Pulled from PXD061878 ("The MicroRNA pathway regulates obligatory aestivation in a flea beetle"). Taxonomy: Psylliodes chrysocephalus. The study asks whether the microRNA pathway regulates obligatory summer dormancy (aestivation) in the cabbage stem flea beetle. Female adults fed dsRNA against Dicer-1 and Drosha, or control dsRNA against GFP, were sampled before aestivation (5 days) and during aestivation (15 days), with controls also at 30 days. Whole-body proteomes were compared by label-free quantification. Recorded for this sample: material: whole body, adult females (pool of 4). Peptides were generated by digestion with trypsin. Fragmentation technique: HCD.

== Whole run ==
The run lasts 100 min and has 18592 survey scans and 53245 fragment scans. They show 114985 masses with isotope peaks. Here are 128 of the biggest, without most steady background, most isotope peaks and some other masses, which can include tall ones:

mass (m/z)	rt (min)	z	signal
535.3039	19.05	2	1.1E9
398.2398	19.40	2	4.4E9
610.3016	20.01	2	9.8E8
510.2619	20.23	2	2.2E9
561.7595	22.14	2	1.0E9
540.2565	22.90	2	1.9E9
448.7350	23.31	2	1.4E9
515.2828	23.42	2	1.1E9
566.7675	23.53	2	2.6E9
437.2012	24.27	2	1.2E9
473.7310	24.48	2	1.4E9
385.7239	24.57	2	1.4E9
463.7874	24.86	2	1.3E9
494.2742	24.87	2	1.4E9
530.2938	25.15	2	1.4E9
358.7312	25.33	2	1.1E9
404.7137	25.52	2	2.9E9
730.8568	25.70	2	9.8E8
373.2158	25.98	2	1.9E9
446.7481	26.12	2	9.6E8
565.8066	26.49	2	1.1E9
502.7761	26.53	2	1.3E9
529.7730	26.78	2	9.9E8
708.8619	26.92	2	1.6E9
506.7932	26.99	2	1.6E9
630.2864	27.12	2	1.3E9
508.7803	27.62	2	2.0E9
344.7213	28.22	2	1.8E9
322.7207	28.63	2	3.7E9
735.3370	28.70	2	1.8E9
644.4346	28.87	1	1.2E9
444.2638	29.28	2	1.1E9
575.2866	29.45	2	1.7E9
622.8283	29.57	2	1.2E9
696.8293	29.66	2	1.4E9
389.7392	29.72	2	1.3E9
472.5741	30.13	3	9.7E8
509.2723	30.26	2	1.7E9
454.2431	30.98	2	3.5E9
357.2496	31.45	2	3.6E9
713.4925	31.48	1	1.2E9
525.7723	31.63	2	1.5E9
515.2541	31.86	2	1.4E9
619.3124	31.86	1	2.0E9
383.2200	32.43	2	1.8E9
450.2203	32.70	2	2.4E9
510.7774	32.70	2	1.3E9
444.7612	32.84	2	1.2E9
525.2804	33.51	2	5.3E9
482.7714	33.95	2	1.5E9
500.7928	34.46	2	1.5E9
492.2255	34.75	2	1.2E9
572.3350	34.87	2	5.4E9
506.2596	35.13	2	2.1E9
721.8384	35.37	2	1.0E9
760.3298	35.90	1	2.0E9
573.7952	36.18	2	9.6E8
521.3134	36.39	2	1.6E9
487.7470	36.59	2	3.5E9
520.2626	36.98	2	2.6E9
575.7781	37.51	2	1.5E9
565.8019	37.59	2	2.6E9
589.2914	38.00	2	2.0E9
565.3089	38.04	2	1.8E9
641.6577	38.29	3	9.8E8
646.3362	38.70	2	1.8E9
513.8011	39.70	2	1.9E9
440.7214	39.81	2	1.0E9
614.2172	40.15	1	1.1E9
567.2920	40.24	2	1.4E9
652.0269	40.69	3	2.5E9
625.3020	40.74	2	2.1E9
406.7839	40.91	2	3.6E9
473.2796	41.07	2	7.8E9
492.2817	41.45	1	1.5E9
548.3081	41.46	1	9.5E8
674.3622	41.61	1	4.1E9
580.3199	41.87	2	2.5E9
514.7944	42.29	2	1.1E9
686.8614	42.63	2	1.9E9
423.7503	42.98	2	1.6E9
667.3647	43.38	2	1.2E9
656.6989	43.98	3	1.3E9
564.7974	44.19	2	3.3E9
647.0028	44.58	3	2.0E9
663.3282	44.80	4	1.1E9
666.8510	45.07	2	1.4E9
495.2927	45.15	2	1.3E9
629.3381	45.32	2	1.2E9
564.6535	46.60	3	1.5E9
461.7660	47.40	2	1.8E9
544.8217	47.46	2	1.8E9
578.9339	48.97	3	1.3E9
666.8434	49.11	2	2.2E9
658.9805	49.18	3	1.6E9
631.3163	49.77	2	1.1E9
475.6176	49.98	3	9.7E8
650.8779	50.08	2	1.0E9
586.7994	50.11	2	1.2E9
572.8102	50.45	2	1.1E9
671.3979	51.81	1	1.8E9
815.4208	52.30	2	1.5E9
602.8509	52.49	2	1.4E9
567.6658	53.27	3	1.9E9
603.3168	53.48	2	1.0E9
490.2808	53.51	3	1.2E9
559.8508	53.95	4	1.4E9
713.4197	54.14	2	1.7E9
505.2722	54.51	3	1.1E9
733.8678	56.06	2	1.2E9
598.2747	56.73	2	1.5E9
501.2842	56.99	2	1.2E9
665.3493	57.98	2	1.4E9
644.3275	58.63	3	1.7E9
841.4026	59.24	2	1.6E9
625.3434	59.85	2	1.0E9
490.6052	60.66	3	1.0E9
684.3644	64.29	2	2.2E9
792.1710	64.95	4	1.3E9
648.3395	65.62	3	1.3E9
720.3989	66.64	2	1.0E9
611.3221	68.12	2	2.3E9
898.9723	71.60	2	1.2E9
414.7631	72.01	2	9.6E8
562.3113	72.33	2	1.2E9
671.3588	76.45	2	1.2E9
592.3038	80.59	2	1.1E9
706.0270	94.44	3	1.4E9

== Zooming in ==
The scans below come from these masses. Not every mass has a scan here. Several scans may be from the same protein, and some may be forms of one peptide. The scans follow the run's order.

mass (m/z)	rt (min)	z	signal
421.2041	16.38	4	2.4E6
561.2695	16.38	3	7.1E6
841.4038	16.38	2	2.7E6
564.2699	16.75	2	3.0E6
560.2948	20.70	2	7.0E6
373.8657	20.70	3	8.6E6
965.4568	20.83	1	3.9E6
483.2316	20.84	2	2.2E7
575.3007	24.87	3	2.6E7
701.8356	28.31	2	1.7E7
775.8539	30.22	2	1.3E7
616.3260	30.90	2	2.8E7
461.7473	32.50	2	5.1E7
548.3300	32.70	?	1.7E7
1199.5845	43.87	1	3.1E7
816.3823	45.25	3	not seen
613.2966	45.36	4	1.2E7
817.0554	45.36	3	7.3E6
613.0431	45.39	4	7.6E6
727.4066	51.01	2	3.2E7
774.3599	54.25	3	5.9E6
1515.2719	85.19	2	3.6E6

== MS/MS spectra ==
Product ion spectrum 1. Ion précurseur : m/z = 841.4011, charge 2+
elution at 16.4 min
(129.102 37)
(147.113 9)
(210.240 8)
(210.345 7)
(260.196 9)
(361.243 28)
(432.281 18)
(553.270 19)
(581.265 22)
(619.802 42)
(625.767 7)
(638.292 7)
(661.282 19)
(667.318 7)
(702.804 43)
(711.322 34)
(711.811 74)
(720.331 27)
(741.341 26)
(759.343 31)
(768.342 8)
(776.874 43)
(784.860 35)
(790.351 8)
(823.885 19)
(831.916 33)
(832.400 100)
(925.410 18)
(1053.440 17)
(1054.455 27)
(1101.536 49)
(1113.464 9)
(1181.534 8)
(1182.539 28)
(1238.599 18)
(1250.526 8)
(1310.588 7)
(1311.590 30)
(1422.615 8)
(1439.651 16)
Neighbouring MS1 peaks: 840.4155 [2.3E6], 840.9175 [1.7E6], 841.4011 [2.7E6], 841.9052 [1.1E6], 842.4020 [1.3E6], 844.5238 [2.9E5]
Candidate: ISNEHGSDIC[Carbamidomethyl]HATLK (confidence 0.99)
Peak assignments: y1-H2O 129.102 | y1 147.113 | y2 260.196 | y3 361.243 | y4 432.281 | a5 553.270 | b5 581.265 | y11²⁺ 619.802 | b11²⁺ 625.767 | b6 638.292 | b12²⁺ 661.282 | b13-H2O²⁺ 702.804 | b13²⁺ 711.811 | y13²⁺ 741.341 | b14-H2O²⁺ 759.343 | b14²⁺ 768.342 | y14²⁺ 784.860 | precursor-H2O²⁺ 832.400 | y10 1101.536 | b10 1113.464 | y11 1238.599 | b11 1250.526 | b13 1422.615

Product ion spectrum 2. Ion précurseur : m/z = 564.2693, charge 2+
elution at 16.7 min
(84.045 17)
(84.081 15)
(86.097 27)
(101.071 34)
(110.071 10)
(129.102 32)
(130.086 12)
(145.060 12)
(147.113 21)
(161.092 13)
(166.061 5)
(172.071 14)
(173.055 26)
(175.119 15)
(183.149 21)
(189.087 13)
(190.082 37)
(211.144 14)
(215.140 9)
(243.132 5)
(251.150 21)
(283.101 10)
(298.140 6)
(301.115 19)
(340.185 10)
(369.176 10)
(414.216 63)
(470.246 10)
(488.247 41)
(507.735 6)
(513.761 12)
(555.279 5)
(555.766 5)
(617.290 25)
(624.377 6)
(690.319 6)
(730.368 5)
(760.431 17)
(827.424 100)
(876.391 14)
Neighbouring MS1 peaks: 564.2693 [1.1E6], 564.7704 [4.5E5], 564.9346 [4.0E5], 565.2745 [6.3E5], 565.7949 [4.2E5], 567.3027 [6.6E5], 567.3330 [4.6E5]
Candidate: DGQPIEPSER (confidence 0.95)
Peak assignments: imm. E-H2O 84.045 | imm. L/I 86.097 | imm. Q 101.071 | a2 145.060 | b2 173.055 | y1 175.119 | int(PI-CO) 183.149 | int(PI) 211.144 | int(IE-CO) 215.140 | int(IE) 243.132 | b3-H2O 283.101 | b3 301.115 | int(PIE) 340.185 | y7²⁺ 414.216 | y4 488.247 | y5 617.290 | y6 730.368 | y7 827.424

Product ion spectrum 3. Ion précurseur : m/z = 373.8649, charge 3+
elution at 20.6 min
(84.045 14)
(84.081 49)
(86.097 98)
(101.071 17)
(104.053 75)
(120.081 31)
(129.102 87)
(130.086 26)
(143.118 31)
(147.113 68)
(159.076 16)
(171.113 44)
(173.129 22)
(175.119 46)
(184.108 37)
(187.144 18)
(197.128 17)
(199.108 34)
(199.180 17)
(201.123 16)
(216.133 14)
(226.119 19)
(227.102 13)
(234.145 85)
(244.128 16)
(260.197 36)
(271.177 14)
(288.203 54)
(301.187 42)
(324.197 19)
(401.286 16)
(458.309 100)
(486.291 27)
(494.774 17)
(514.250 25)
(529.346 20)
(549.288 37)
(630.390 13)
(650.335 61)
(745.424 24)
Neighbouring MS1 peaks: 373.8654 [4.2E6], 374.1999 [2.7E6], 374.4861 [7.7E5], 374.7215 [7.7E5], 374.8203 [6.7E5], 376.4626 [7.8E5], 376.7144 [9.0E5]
Candidate: MDKDTAGLLR (confidence 0.99)
Peak assignments: imm. K-NH3 84.081 | imm. L/I 86.097 | imm. M 104.053 | y1 175.119 | y2-NH3 271.177 | y2 288.203 | y3 401.286 | y4 458.309 | y9²⁺ 494.774 | y5 529.346 | y6 630.390 | y7 745.424

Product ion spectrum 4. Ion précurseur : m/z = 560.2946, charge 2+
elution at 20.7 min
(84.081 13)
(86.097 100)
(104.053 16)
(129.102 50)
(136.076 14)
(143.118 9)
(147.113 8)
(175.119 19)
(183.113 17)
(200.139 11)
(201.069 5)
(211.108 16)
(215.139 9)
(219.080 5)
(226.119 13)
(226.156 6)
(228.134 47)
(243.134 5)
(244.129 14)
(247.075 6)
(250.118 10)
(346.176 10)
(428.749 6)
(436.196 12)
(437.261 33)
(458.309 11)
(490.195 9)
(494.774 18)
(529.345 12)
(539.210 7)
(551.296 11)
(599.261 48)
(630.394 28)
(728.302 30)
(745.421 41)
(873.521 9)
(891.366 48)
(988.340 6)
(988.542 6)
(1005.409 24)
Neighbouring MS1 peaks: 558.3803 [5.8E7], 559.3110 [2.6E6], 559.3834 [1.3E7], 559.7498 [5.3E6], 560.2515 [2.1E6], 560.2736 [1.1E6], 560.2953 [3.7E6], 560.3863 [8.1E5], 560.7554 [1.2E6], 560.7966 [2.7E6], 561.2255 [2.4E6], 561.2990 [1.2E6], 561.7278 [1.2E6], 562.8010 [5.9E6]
Same neutral mass as scan 3, in a different charge state and at about the same time. The peaks in common include that scan's y1, y4, y5, y6, y7 and y9²⁺.
Candidate: MDKDTAGLLR (confidence 0.99)
Peak assignments: imm. K-NH3 84.081 | imm. L/I 86.097 | imm. M 104.053 | y1 175.119 | a2 219.080 | int(DK) 244.129 | b2 247.075 | y8-NH3²⁺ 428.749 | y8²⁺ 437.261 | y4 458.309 | b4 490.195 | y9²⁺ 494.774 | y5 529.345 | y6 630.394 | y7 745.421 | y8 873.521 | y9 988.542
Likely also present: INYEYC[Carbamidomethyl]TR, charge 2, m/z 559.75; its peaks: b2 228.134 | y3 436.196 | y4 599.261 | y5 728.302 | y6 891.366 | y7 1005.409

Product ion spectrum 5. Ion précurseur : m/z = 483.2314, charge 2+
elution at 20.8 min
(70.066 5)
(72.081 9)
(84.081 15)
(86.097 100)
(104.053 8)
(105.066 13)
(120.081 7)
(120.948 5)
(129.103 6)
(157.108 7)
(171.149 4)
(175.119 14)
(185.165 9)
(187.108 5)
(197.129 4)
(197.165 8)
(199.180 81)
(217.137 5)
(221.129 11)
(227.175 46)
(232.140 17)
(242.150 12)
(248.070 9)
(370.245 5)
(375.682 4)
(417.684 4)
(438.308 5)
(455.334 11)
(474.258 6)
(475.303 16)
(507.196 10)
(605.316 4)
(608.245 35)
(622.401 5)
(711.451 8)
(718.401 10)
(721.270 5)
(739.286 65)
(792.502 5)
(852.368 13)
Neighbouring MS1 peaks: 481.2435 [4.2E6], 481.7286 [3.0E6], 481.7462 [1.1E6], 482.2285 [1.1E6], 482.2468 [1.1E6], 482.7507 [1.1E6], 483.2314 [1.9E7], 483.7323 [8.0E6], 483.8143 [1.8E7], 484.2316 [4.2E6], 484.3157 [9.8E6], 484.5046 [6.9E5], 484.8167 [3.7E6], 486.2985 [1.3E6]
Candidate: ILMTC[Carbamidomethyl]DGR (confidence 0.99)
Peak assignments: imm. L/I 86.097 | imm. M 104.053 | y1-H2O 157.108 | y1 175.119 | a2 199.180 | b2 227.175 | y2 232.140 | y7-H2O²⁺ 417.684 | y4 507.196 | y5 608.245 | y6-H2O 721.270 | y6 739.286 | y7 852.368

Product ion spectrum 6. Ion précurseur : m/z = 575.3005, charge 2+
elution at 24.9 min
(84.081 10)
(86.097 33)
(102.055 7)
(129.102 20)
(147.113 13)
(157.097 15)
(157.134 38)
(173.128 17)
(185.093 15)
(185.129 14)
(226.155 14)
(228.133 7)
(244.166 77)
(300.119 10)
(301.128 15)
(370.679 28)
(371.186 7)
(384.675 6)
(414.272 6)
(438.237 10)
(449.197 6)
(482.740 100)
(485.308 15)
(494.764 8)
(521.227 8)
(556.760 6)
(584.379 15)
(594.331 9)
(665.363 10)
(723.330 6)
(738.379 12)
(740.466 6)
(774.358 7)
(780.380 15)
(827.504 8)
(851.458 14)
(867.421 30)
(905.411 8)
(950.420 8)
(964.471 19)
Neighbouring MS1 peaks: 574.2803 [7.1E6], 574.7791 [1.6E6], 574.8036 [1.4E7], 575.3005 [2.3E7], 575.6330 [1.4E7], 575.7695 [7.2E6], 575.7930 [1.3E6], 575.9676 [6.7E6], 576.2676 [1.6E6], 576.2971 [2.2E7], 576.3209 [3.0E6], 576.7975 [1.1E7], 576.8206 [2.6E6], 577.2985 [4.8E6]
Candidate: ALPSDAGVYGAK picked at isotope +1 (confidence 0.99)
Peak assignments: imm. K-NH3 84.081 | imm. L/I 86.097 | y1-H2O 129.102 | y1 147.113 | int(GV) 157.097 | a2 157.134 | int(PS) 185.093 | b2 185.129 | int(AGV) 228.133 | int(PSD) 300.119 | y4 438.237 | y10²⁺ 482.740 | y6 594.331 | y7 665.363 | y9 867.421 | y10 964.471

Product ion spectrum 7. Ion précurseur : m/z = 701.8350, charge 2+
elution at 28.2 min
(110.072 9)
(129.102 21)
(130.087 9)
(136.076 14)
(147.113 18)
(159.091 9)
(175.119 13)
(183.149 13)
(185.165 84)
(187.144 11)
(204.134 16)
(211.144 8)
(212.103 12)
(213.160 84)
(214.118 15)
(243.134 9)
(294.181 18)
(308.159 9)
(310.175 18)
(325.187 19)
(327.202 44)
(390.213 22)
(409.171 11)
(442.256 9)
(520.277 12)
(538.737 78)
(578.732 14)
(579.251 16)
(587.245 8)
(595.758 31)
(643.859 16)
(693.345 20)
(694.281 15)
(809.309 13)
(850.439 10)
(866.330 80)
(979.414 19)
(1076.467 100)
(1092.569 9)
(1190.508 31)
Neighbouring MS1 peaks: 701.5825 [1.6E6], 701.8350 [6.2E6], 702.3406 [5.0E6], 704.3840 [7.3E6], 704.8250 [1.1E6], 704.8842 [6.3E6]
Candidate: IVNPLGDDC[Carbamidomethyl]SQGK (confidence 0.99)
Peak assignments: y1-H2O 129.102 | y1-NH3 130.087 | y1 147.113 | int(PL-CO) 183.149 | a2 185.165 | y2 204.134 | int(PL) 211.144 | int(NP) 212.103 | b2 213.160 | int(VN) 214.118 | b3-NH3 310.175 | int(NPL) 325.187 | b3 327.202 | y10²⁺ 538.737 | y5 579.251 | y11-NH3²⁺ 587.245 | y11²⁺ 595.758 | y6 694.281 | y7 809.309 | y8 866.330 | y9 979.414 | y10 1076.467 | y11 1190.508

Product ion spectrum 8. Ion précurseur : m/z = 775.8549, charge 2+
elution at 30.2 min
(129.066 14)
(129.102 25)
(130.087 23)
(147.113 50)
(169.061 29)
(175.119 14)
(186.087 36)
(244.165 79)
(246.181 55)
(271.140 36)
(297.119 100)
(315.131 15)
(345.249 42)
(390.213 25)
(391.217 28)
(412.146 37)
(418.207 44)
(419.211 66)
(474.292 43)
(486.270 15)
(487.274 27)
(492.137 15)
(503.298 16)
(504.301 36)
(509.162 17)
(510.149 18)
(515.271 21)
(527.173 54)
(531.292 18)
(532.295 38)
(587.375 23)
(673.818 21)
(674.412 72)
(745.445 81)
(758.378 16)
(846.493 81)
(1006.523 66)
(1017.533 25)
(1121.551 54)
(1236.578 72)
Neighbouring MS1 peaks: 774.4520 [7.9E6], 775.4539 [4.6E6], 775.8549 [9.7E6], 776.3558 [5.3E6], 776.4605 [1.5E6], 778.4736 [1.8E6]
Candidate: EGQDDC[Carbamidomethyl]TASLEVVK (confidence 0.99)
Peak assignments: y1-H2O 129.102 | y1-NH3 130.087 | y1 147.113 | b2-H2O 169.061 | int(GQ) 186.087 | y2 246.181 | b3-H2O 297.119 | b3 315.131 | y3 345.249 | b4-H2O 412.146 | y4 474.292 | int(DDC[Carbamidomethyl]T) 492.137 | b5-H2O 527.173 | y5 587.375 | y12-H2O²⁺ 673.818 | y6 674.412 | y7 745.445 | y8 846.493 | y9 1006.523 | y10 1121.551 | y11 1236.578

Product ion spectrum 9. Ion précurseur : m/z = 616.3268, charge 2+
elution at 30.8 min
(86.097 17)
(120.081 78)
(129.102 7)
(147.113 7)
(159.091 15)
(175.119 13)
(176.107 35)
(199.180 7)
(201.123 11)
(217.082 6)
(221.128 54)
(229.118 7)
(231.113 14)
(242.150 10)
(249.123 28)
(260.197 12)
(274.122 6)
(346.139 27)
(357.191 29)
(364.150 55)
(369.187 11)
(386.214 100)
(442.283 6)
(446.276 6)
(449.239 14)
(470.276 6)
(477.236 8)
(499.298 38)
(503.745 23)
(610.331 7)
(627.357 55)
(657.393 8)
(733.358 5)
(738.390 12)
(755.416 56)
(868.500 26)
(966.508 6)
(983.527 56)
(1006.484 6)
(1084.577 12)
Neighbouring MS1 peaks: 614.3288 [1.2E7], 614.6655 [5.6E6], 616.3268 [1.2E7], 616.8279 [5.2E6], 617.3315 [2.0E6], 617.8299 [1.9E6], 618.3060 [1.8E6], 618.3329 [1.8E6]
Candidate: FTDLQQLPNR (confidence 0.99)
Peak assignments: imm. L/I 86.097 | imm. F 120.081 | y1 175.119 | int(DL-CO) 201.123 | int(TD) 217.082 | a2 221.128 | int(DL) 229.118 | b2-H2O 231.113 | int(LQ) 242.150 | b2 249.123 | b3-H2O 346.139 | b3 364.150 | y3-NH3 369.187 | y3 386.214 | a4 449.239 | b4 477.236 | y4 499.298 | y5-NH3 610.331 | y5 627.357 | b6 733.358 | y6-NH3 738.390 | y6 755.416 | y7 868.500 | y8-NH3 966.508 | y8 983.527 | y9 1084.577

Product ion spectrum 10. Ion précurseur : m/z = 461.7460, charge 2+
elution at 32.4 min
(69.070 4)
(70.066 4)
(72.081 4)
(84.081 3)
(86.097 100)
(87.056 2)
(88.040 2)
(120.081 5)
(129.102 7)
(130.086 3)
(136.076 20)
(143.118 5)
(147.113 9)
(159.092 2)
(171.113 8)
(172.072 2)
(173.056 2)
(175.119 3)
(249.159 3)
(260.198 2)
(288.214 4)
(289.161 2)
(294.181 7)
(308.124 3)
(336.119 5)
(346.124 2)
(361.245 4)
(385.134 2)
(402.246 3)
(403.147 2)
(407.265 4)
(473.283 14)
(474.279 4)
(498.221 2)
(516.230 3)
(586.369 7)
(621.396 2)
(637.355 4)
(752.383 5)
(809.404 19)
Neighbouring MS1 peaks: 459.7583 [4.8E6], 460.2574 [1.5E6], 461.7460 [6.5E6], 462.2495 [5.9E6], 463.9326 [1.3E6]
Candidate: IGDTELFK (confidence 0.99)
Peak assignments: imm. K-NH3 84.081 | imm. L/I 86.097 | imm. D 88.040 | imm. F 120.081 | y1-H2O 129.102 | y1-NH3 130.086 | a2 143.118 | y1 147.113 | b2 171.113 | int(GD) 173.056 | y2 294.181 | int(DTE) 346.124 | int(GDTE) 403.147 | y3 407.265 | b5-H2O 498.221 | b5 516.230 | y5 637.355 | y6 752.383 | y7 809.404

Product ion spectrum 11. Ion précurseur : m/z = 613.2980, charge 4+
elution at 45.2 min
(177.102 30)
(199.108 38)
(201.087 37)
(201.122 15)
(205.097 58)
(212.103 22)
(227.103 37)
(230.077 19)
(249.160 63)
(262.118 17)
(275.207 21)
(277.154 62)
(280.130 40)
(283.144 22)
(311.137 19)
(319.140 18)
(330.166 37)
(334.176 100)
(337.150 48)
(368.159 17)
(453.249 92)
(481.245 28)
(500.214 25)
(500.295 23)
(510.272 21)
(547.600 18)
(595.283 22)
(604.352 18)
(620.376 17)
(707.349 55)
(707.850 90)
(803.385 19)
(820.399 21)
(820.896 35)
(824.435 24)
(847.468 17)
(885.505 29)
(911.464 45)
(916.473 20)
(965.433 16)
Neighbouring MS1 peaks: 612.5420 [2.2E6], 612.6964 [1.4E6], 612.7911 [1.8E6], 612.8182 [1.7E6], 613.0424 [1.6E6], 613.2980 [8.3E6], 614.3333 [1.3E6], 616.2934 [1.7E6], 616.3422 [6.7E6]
Candidate: FTAC[Carbamidomethyl]ASGIPEPNVEWFHNDKK picked at isotope +3 (confidence 0.60) or anything else (confidence 0.40)
Peak assignments: y2 275.207 | y11²⁺ 707.349 | y11²⁺ iso1 707.850 | y13²⁺ 820.399 | y13²⁺ iso1 820.896

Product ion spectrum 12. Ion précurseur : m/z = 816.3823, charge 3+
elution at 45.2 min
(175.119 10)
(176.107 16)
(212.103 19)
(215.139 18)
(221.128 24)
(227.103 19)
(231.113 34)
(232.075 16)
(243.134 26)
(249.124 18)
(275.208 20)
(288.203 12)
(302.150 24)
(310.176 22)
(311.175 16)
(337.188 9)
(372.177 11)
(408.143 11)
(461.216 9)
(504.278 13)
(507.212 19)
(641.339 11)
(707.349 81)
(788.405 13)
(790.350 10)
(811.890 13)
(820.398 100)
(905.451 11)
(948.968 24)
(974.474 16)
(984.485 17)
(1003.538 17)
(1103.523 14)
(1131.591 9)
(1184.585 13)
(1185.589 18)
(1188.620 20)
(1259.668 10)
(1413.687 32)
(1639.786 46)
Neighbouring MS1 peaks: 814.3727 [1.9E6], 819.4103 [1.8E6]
Candidate: FTAC[Carbamidomethyl]ASGIPEPNVEWFHNDKK (confidence 0.90)
Peak assignments: int(PN) 212.103 | a2 221.128 | int(PE) 227.103 | b2-H2O 231.113 | int(AC[Carbamidomethyl]) 232.075 | b2 249.124 | y2 275.208 | b3-H2O 302.150 | y4 504.278 | y5 641.339 | y11²⁺ 707.349 | y6 788.405 | b8-H2O 790.350 | y13-NH3²⁺ 811.890 | y13²⁺ 820.398 | y15²⁺ 905.451 | y16²⁺ 948.968 | y17²⁺ 984.485 | y8 1103.523 | y9-H2O 1184.585 | y9-H2O iso1 1185.589 | y11 1413.687 | y13 1639.786

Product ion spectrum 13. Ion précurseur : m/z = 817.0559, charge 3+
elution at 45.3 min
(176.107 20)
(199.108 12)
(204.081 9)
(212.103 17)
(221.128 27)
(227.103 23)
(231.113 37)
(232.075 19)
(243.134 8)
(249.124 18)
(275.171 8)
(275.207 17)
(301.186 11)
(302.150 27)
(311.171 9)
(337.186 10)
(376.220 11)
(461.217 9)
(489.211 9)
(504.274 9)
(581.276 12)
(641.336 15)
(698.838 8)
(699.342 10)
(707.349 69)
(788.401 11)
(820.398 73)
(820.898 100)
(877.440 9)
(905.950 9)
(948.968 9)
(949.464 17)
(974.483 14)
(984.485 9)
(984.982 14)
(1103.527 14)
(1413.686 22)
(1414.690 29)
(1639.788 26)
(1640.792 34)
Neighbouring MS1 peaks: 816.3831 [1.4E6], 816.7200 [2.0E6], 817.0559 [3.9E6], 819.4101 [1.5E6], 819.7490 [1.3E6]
Candidate: FTAC[Carbamidomethyl]ASGIPEPNVEWFHNDKK picked at isotope +2 (confidence 0.99)
Peak assignments: int(PE-CO) 199.108 | int(AC[Carbamidomethyl]-CO) 204.081 | int(PN) 212.103 | a2 221.128 | int(PE) 227.103 | b2-H2O 231.113 | int(AC[Carbamidomethyl]) 232.075 | b2 249.124 | y2 275.207 | b3-H2O 302.150 | int(PNV) 311.171 | y4 504.274 | y5 641.336 | y11-NH3²⁺ 698.838 | y11-NH3²⁺ iso1 699.342 | y11²⁺ 707.349 | y6 788.401 | y13²⁺ 820.398 | y13²⁺ iso1 820.898 | y16²⁺ 948.968 | y16²⁺ iso1 949.464 | y7 974.483 | y17²⁺ 984.485 | y17²⁺ iso1 984.982 | y8 1103.527 | y11 1413.686 | y11 iso1 1414.690 | y13 1639.788 | y13 iso1 1640.792

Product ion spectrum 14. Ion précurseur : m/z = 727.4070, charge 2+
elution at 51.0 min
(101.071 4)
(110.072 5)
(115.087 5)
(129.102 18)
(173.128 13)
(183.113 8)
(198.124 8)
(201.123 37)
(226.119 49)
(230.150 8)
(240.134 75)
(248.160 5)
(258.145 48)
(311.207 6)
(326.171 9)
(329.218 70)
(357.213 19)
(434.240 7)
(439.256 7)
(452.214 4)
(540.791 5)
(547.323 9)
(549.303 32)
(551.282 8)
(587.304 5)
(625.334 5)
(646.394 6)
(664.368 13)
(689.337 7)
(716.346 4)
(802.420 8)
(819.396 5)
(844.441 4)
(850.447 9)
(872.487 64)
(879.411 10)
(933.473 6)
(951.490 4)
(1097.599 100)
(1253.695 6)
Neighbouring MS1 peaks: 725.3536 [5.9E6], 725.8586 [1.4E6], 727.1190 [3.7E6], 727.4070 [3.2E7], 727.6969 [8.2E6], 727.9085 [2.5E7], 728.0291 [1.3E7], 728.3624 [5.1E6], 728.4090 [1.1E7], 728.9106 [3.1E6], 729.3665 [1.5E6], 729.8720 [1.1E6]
Candidate: VTGVPQPEVLWTK (confidence 0.99)
Peak assignments: imm. Q 101.071 | y1-H2O 129.102 | a2 173.128 | b2-H2O 183.113 | int(PQ-CO) 198.124 | b2 201.123 | int(PQ) 226.119 | a3 230.150 | b3-H2O 240.134 | y2 248.160 | b3 258.145 | int(PEV) 326.171 | a4 329.218 | b4 357.213 | y3 434.240 | int(PEVL) 439.256 | int(PQPE) 452.214 | y9-NH3²⁺ 540.791 | y4 547.323 | y9²⁺ 549.303 | int(PQPEV) 551.282 | int(PEVLW) 625.334 | y5 646.394 | int(PQPEVL) 664.368 | y7 872.487 | y9 1097.599 | y11 1253.695

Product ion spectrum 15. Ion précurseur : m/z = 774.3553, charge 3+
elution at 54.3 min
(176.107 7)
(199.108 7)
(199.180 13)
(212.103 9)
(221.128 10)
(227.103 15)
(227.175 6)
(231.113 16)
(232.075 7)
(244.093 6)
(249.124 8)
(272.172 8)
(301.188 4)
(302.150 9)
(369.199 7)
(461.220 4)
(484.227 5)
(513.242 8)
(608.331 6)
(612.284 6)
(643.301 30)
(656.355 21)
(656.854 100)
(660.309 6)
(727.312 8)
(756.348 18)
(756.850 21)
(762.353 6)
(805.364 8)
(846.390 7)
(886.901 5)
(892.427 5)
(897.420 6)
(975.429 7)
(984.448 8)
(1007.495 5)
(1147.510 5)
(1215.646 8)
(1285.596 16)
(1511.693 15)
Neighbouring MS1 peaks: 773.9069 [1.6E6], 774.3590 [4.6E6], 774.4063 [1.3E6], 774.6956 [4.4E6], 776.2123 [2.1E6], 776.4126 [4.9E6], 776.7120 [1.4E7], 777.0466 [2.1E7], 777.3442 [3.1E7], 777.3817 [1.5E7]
Candidate: FTAC[Carbamidomethyl]ASGIPEPNVEWFHNDK picked at isotope +2 (confidence 0.90)
Peak assignments: a2 221.128 | b2-H2O 231.113 | b2 249.124 | b3-H2O 302.150 | y4 513.242 | y10²⁺ 643.301 | y5 660.309 | y12²⁺ 756.348 | y12²⁺ iso1 756.850 | y6 846.390 | y7 975.429 | y10 1285.596 | y12 1511.693

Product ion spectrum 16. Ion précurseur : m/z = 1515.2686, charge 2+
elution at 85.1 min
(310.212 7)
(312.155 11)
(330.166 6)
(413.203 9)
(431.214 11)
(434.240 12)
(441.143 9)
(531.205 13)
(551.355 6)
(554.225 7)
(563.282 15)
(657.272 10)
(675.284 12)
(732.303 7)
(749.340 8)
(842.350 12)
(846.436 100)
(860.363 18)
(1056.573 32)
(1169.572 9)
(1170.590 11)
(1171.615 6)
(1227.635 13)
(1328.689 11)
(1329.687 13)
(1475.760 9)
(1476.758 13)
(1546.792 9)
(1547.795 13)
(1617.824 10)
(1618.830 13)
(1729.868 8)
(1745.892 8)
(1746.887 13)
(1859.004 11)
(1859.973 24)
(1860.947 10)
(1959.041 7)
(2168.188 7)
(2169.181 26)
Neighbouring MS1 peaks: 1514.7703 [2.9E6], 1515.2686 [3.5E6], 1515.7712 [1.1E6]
Candidate: DTITDEGQPLVIQ[Deamidated]AAFTGNPIPSVEWTK picked at isotope +1 (confidence 0.50) or DTITDEGQPLVIQAAFTGNPIPSVEWTK picked at isotope +2 (confidence 0.35) or anything else (confidence 0.15)
Peak assignments for the first candidate: int(PLV) 310.212 | b3-H2O 312.155 | b3 330.166 | b4-H2O 413.203 | b4 431.214 | y3 434.240 | y4 563.282 | b6-H2O 657.272 | b6 675.284 | b7 732.303 | b8-H2O 842.350 | y7 846.436 | b8 860.363 | y9 1056.573 | b11 1169.572 | y11 1227.635 | y12 1328.689 | y12 iso1 1329.687 | y13 1475.760 | y13 iso1 1476.758 | y14 1546.792 | y14 iso1 1547.795 | y15 1617.824 | y15 iso1 1618.830 | y16 1746.887 | y17 1859.973 | y18 1959.041 | y20 2169.181

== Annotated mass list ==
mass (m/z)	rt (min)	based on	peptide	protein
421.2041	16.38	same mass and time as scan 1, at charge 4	ISNEHGSDIC[Carbamidomethyl]HATLK	Obscurin (A0A9P0GFX6)
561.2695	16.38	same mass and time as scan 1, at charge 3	ISNEHGSDIC[Carbamidomethyl]HATLK	Obscurin (A0A9P0GFX6)
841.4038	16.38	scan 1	ISNEHGSDIC[Carbamidomethyl]HATLK	Obscurin (A0A9P0GFX6)
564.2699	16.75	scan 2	DGQPIEPSER	Obscurin (A0A9P0GFX6)
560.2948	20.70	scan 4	MDKDTAGLLR	Obscurin (A0A9P0GFX6)
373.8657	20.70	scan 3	MDKDTAGLLR	Obscurin (A0A9P0GFX6)
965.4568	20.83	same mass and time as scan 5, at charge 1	ILMTC[Carbamidomethyl]DGR	Obscurin (A0A9P0GFX6)
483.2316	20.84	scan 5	ILMTC[Carbamidomethyl]DGR	Obscurin (A0A9P0GFX6)
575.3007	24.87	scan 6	ALPSDAGVYGAK picked at isotope +1	Obscurin (A0A9P0GFX6)
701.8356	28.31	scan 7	IVNPLGDDC[Carbamidomethyl]SQGK	Obscurin (A0A9P0GFX6)
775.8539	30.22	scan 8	EGQDDC[Carbamidomethyl]TASLEVVK	Obscurin (A0A9P0GFX6)
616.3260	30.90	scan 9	FTDLQQLPNR	Obscurin (A0A9P0GFX6)
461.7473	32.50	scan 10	IGDTELFK	Obscurin (A0A9P0GFX6)
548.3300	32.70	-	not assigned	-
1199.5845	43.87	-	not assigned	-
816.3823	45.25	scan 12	FTAC[Carbamidomethyl]ASGIPEPNVEWFHNDKK	Obscurin (A0A9P0GFX6)
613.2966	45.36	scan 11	FTAC[Carbamidomethyl]ASGIPEPNVEWFHNDKK picked at isotope +3 (uncertain)	Obscurin (A0A9P0GFX6), if the peptide is right
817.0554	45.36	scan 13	FTAC[Carbamidomethyl]ASGIPEPNVEWFHNDKK picked at isotope +2	Obscurin (A0A9P0GFX6)
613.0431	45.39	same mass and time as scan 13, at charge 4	FTAC[Carbamidomethyl]ASGIPEPNVEWFHNDKK picked at isotope +2	Obscurin (A0A9P0GFX6)
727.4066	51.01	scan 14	VTGVPQPEVLWTK	Obscurin (A0A9P0GFX6)
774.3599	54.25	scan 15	FTAC[Carbamidomethyl]ASGIPEPNVEWFHNDK picked at isotope +2	Obscurin (A0A9P0GFX6)
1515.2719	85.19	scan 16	DTITDEGQPLVIQ[Deamidated]AAFTGNPIPSVEWTK picked at isotope +1 (uncertain)	Obscurin (A0A9P0GFX6)

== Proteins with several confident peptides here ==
- Scans 1, 2, 3, 4, 5, 6, 7, 8, 9, 10, 12, 13, 14, 15 and 16: 13 peptides of Obscurin (PSYICH_LOCUS8494, A0A9P0GFX6). These scans cover residues 2749-2794, 2803-2827, 2843-2852, 2860-2872, 2915-2928, 2945-2952, 2958-2978, 2987-2996 and 3014-3028 of its 4436 residues. Scan 11 may belong here too.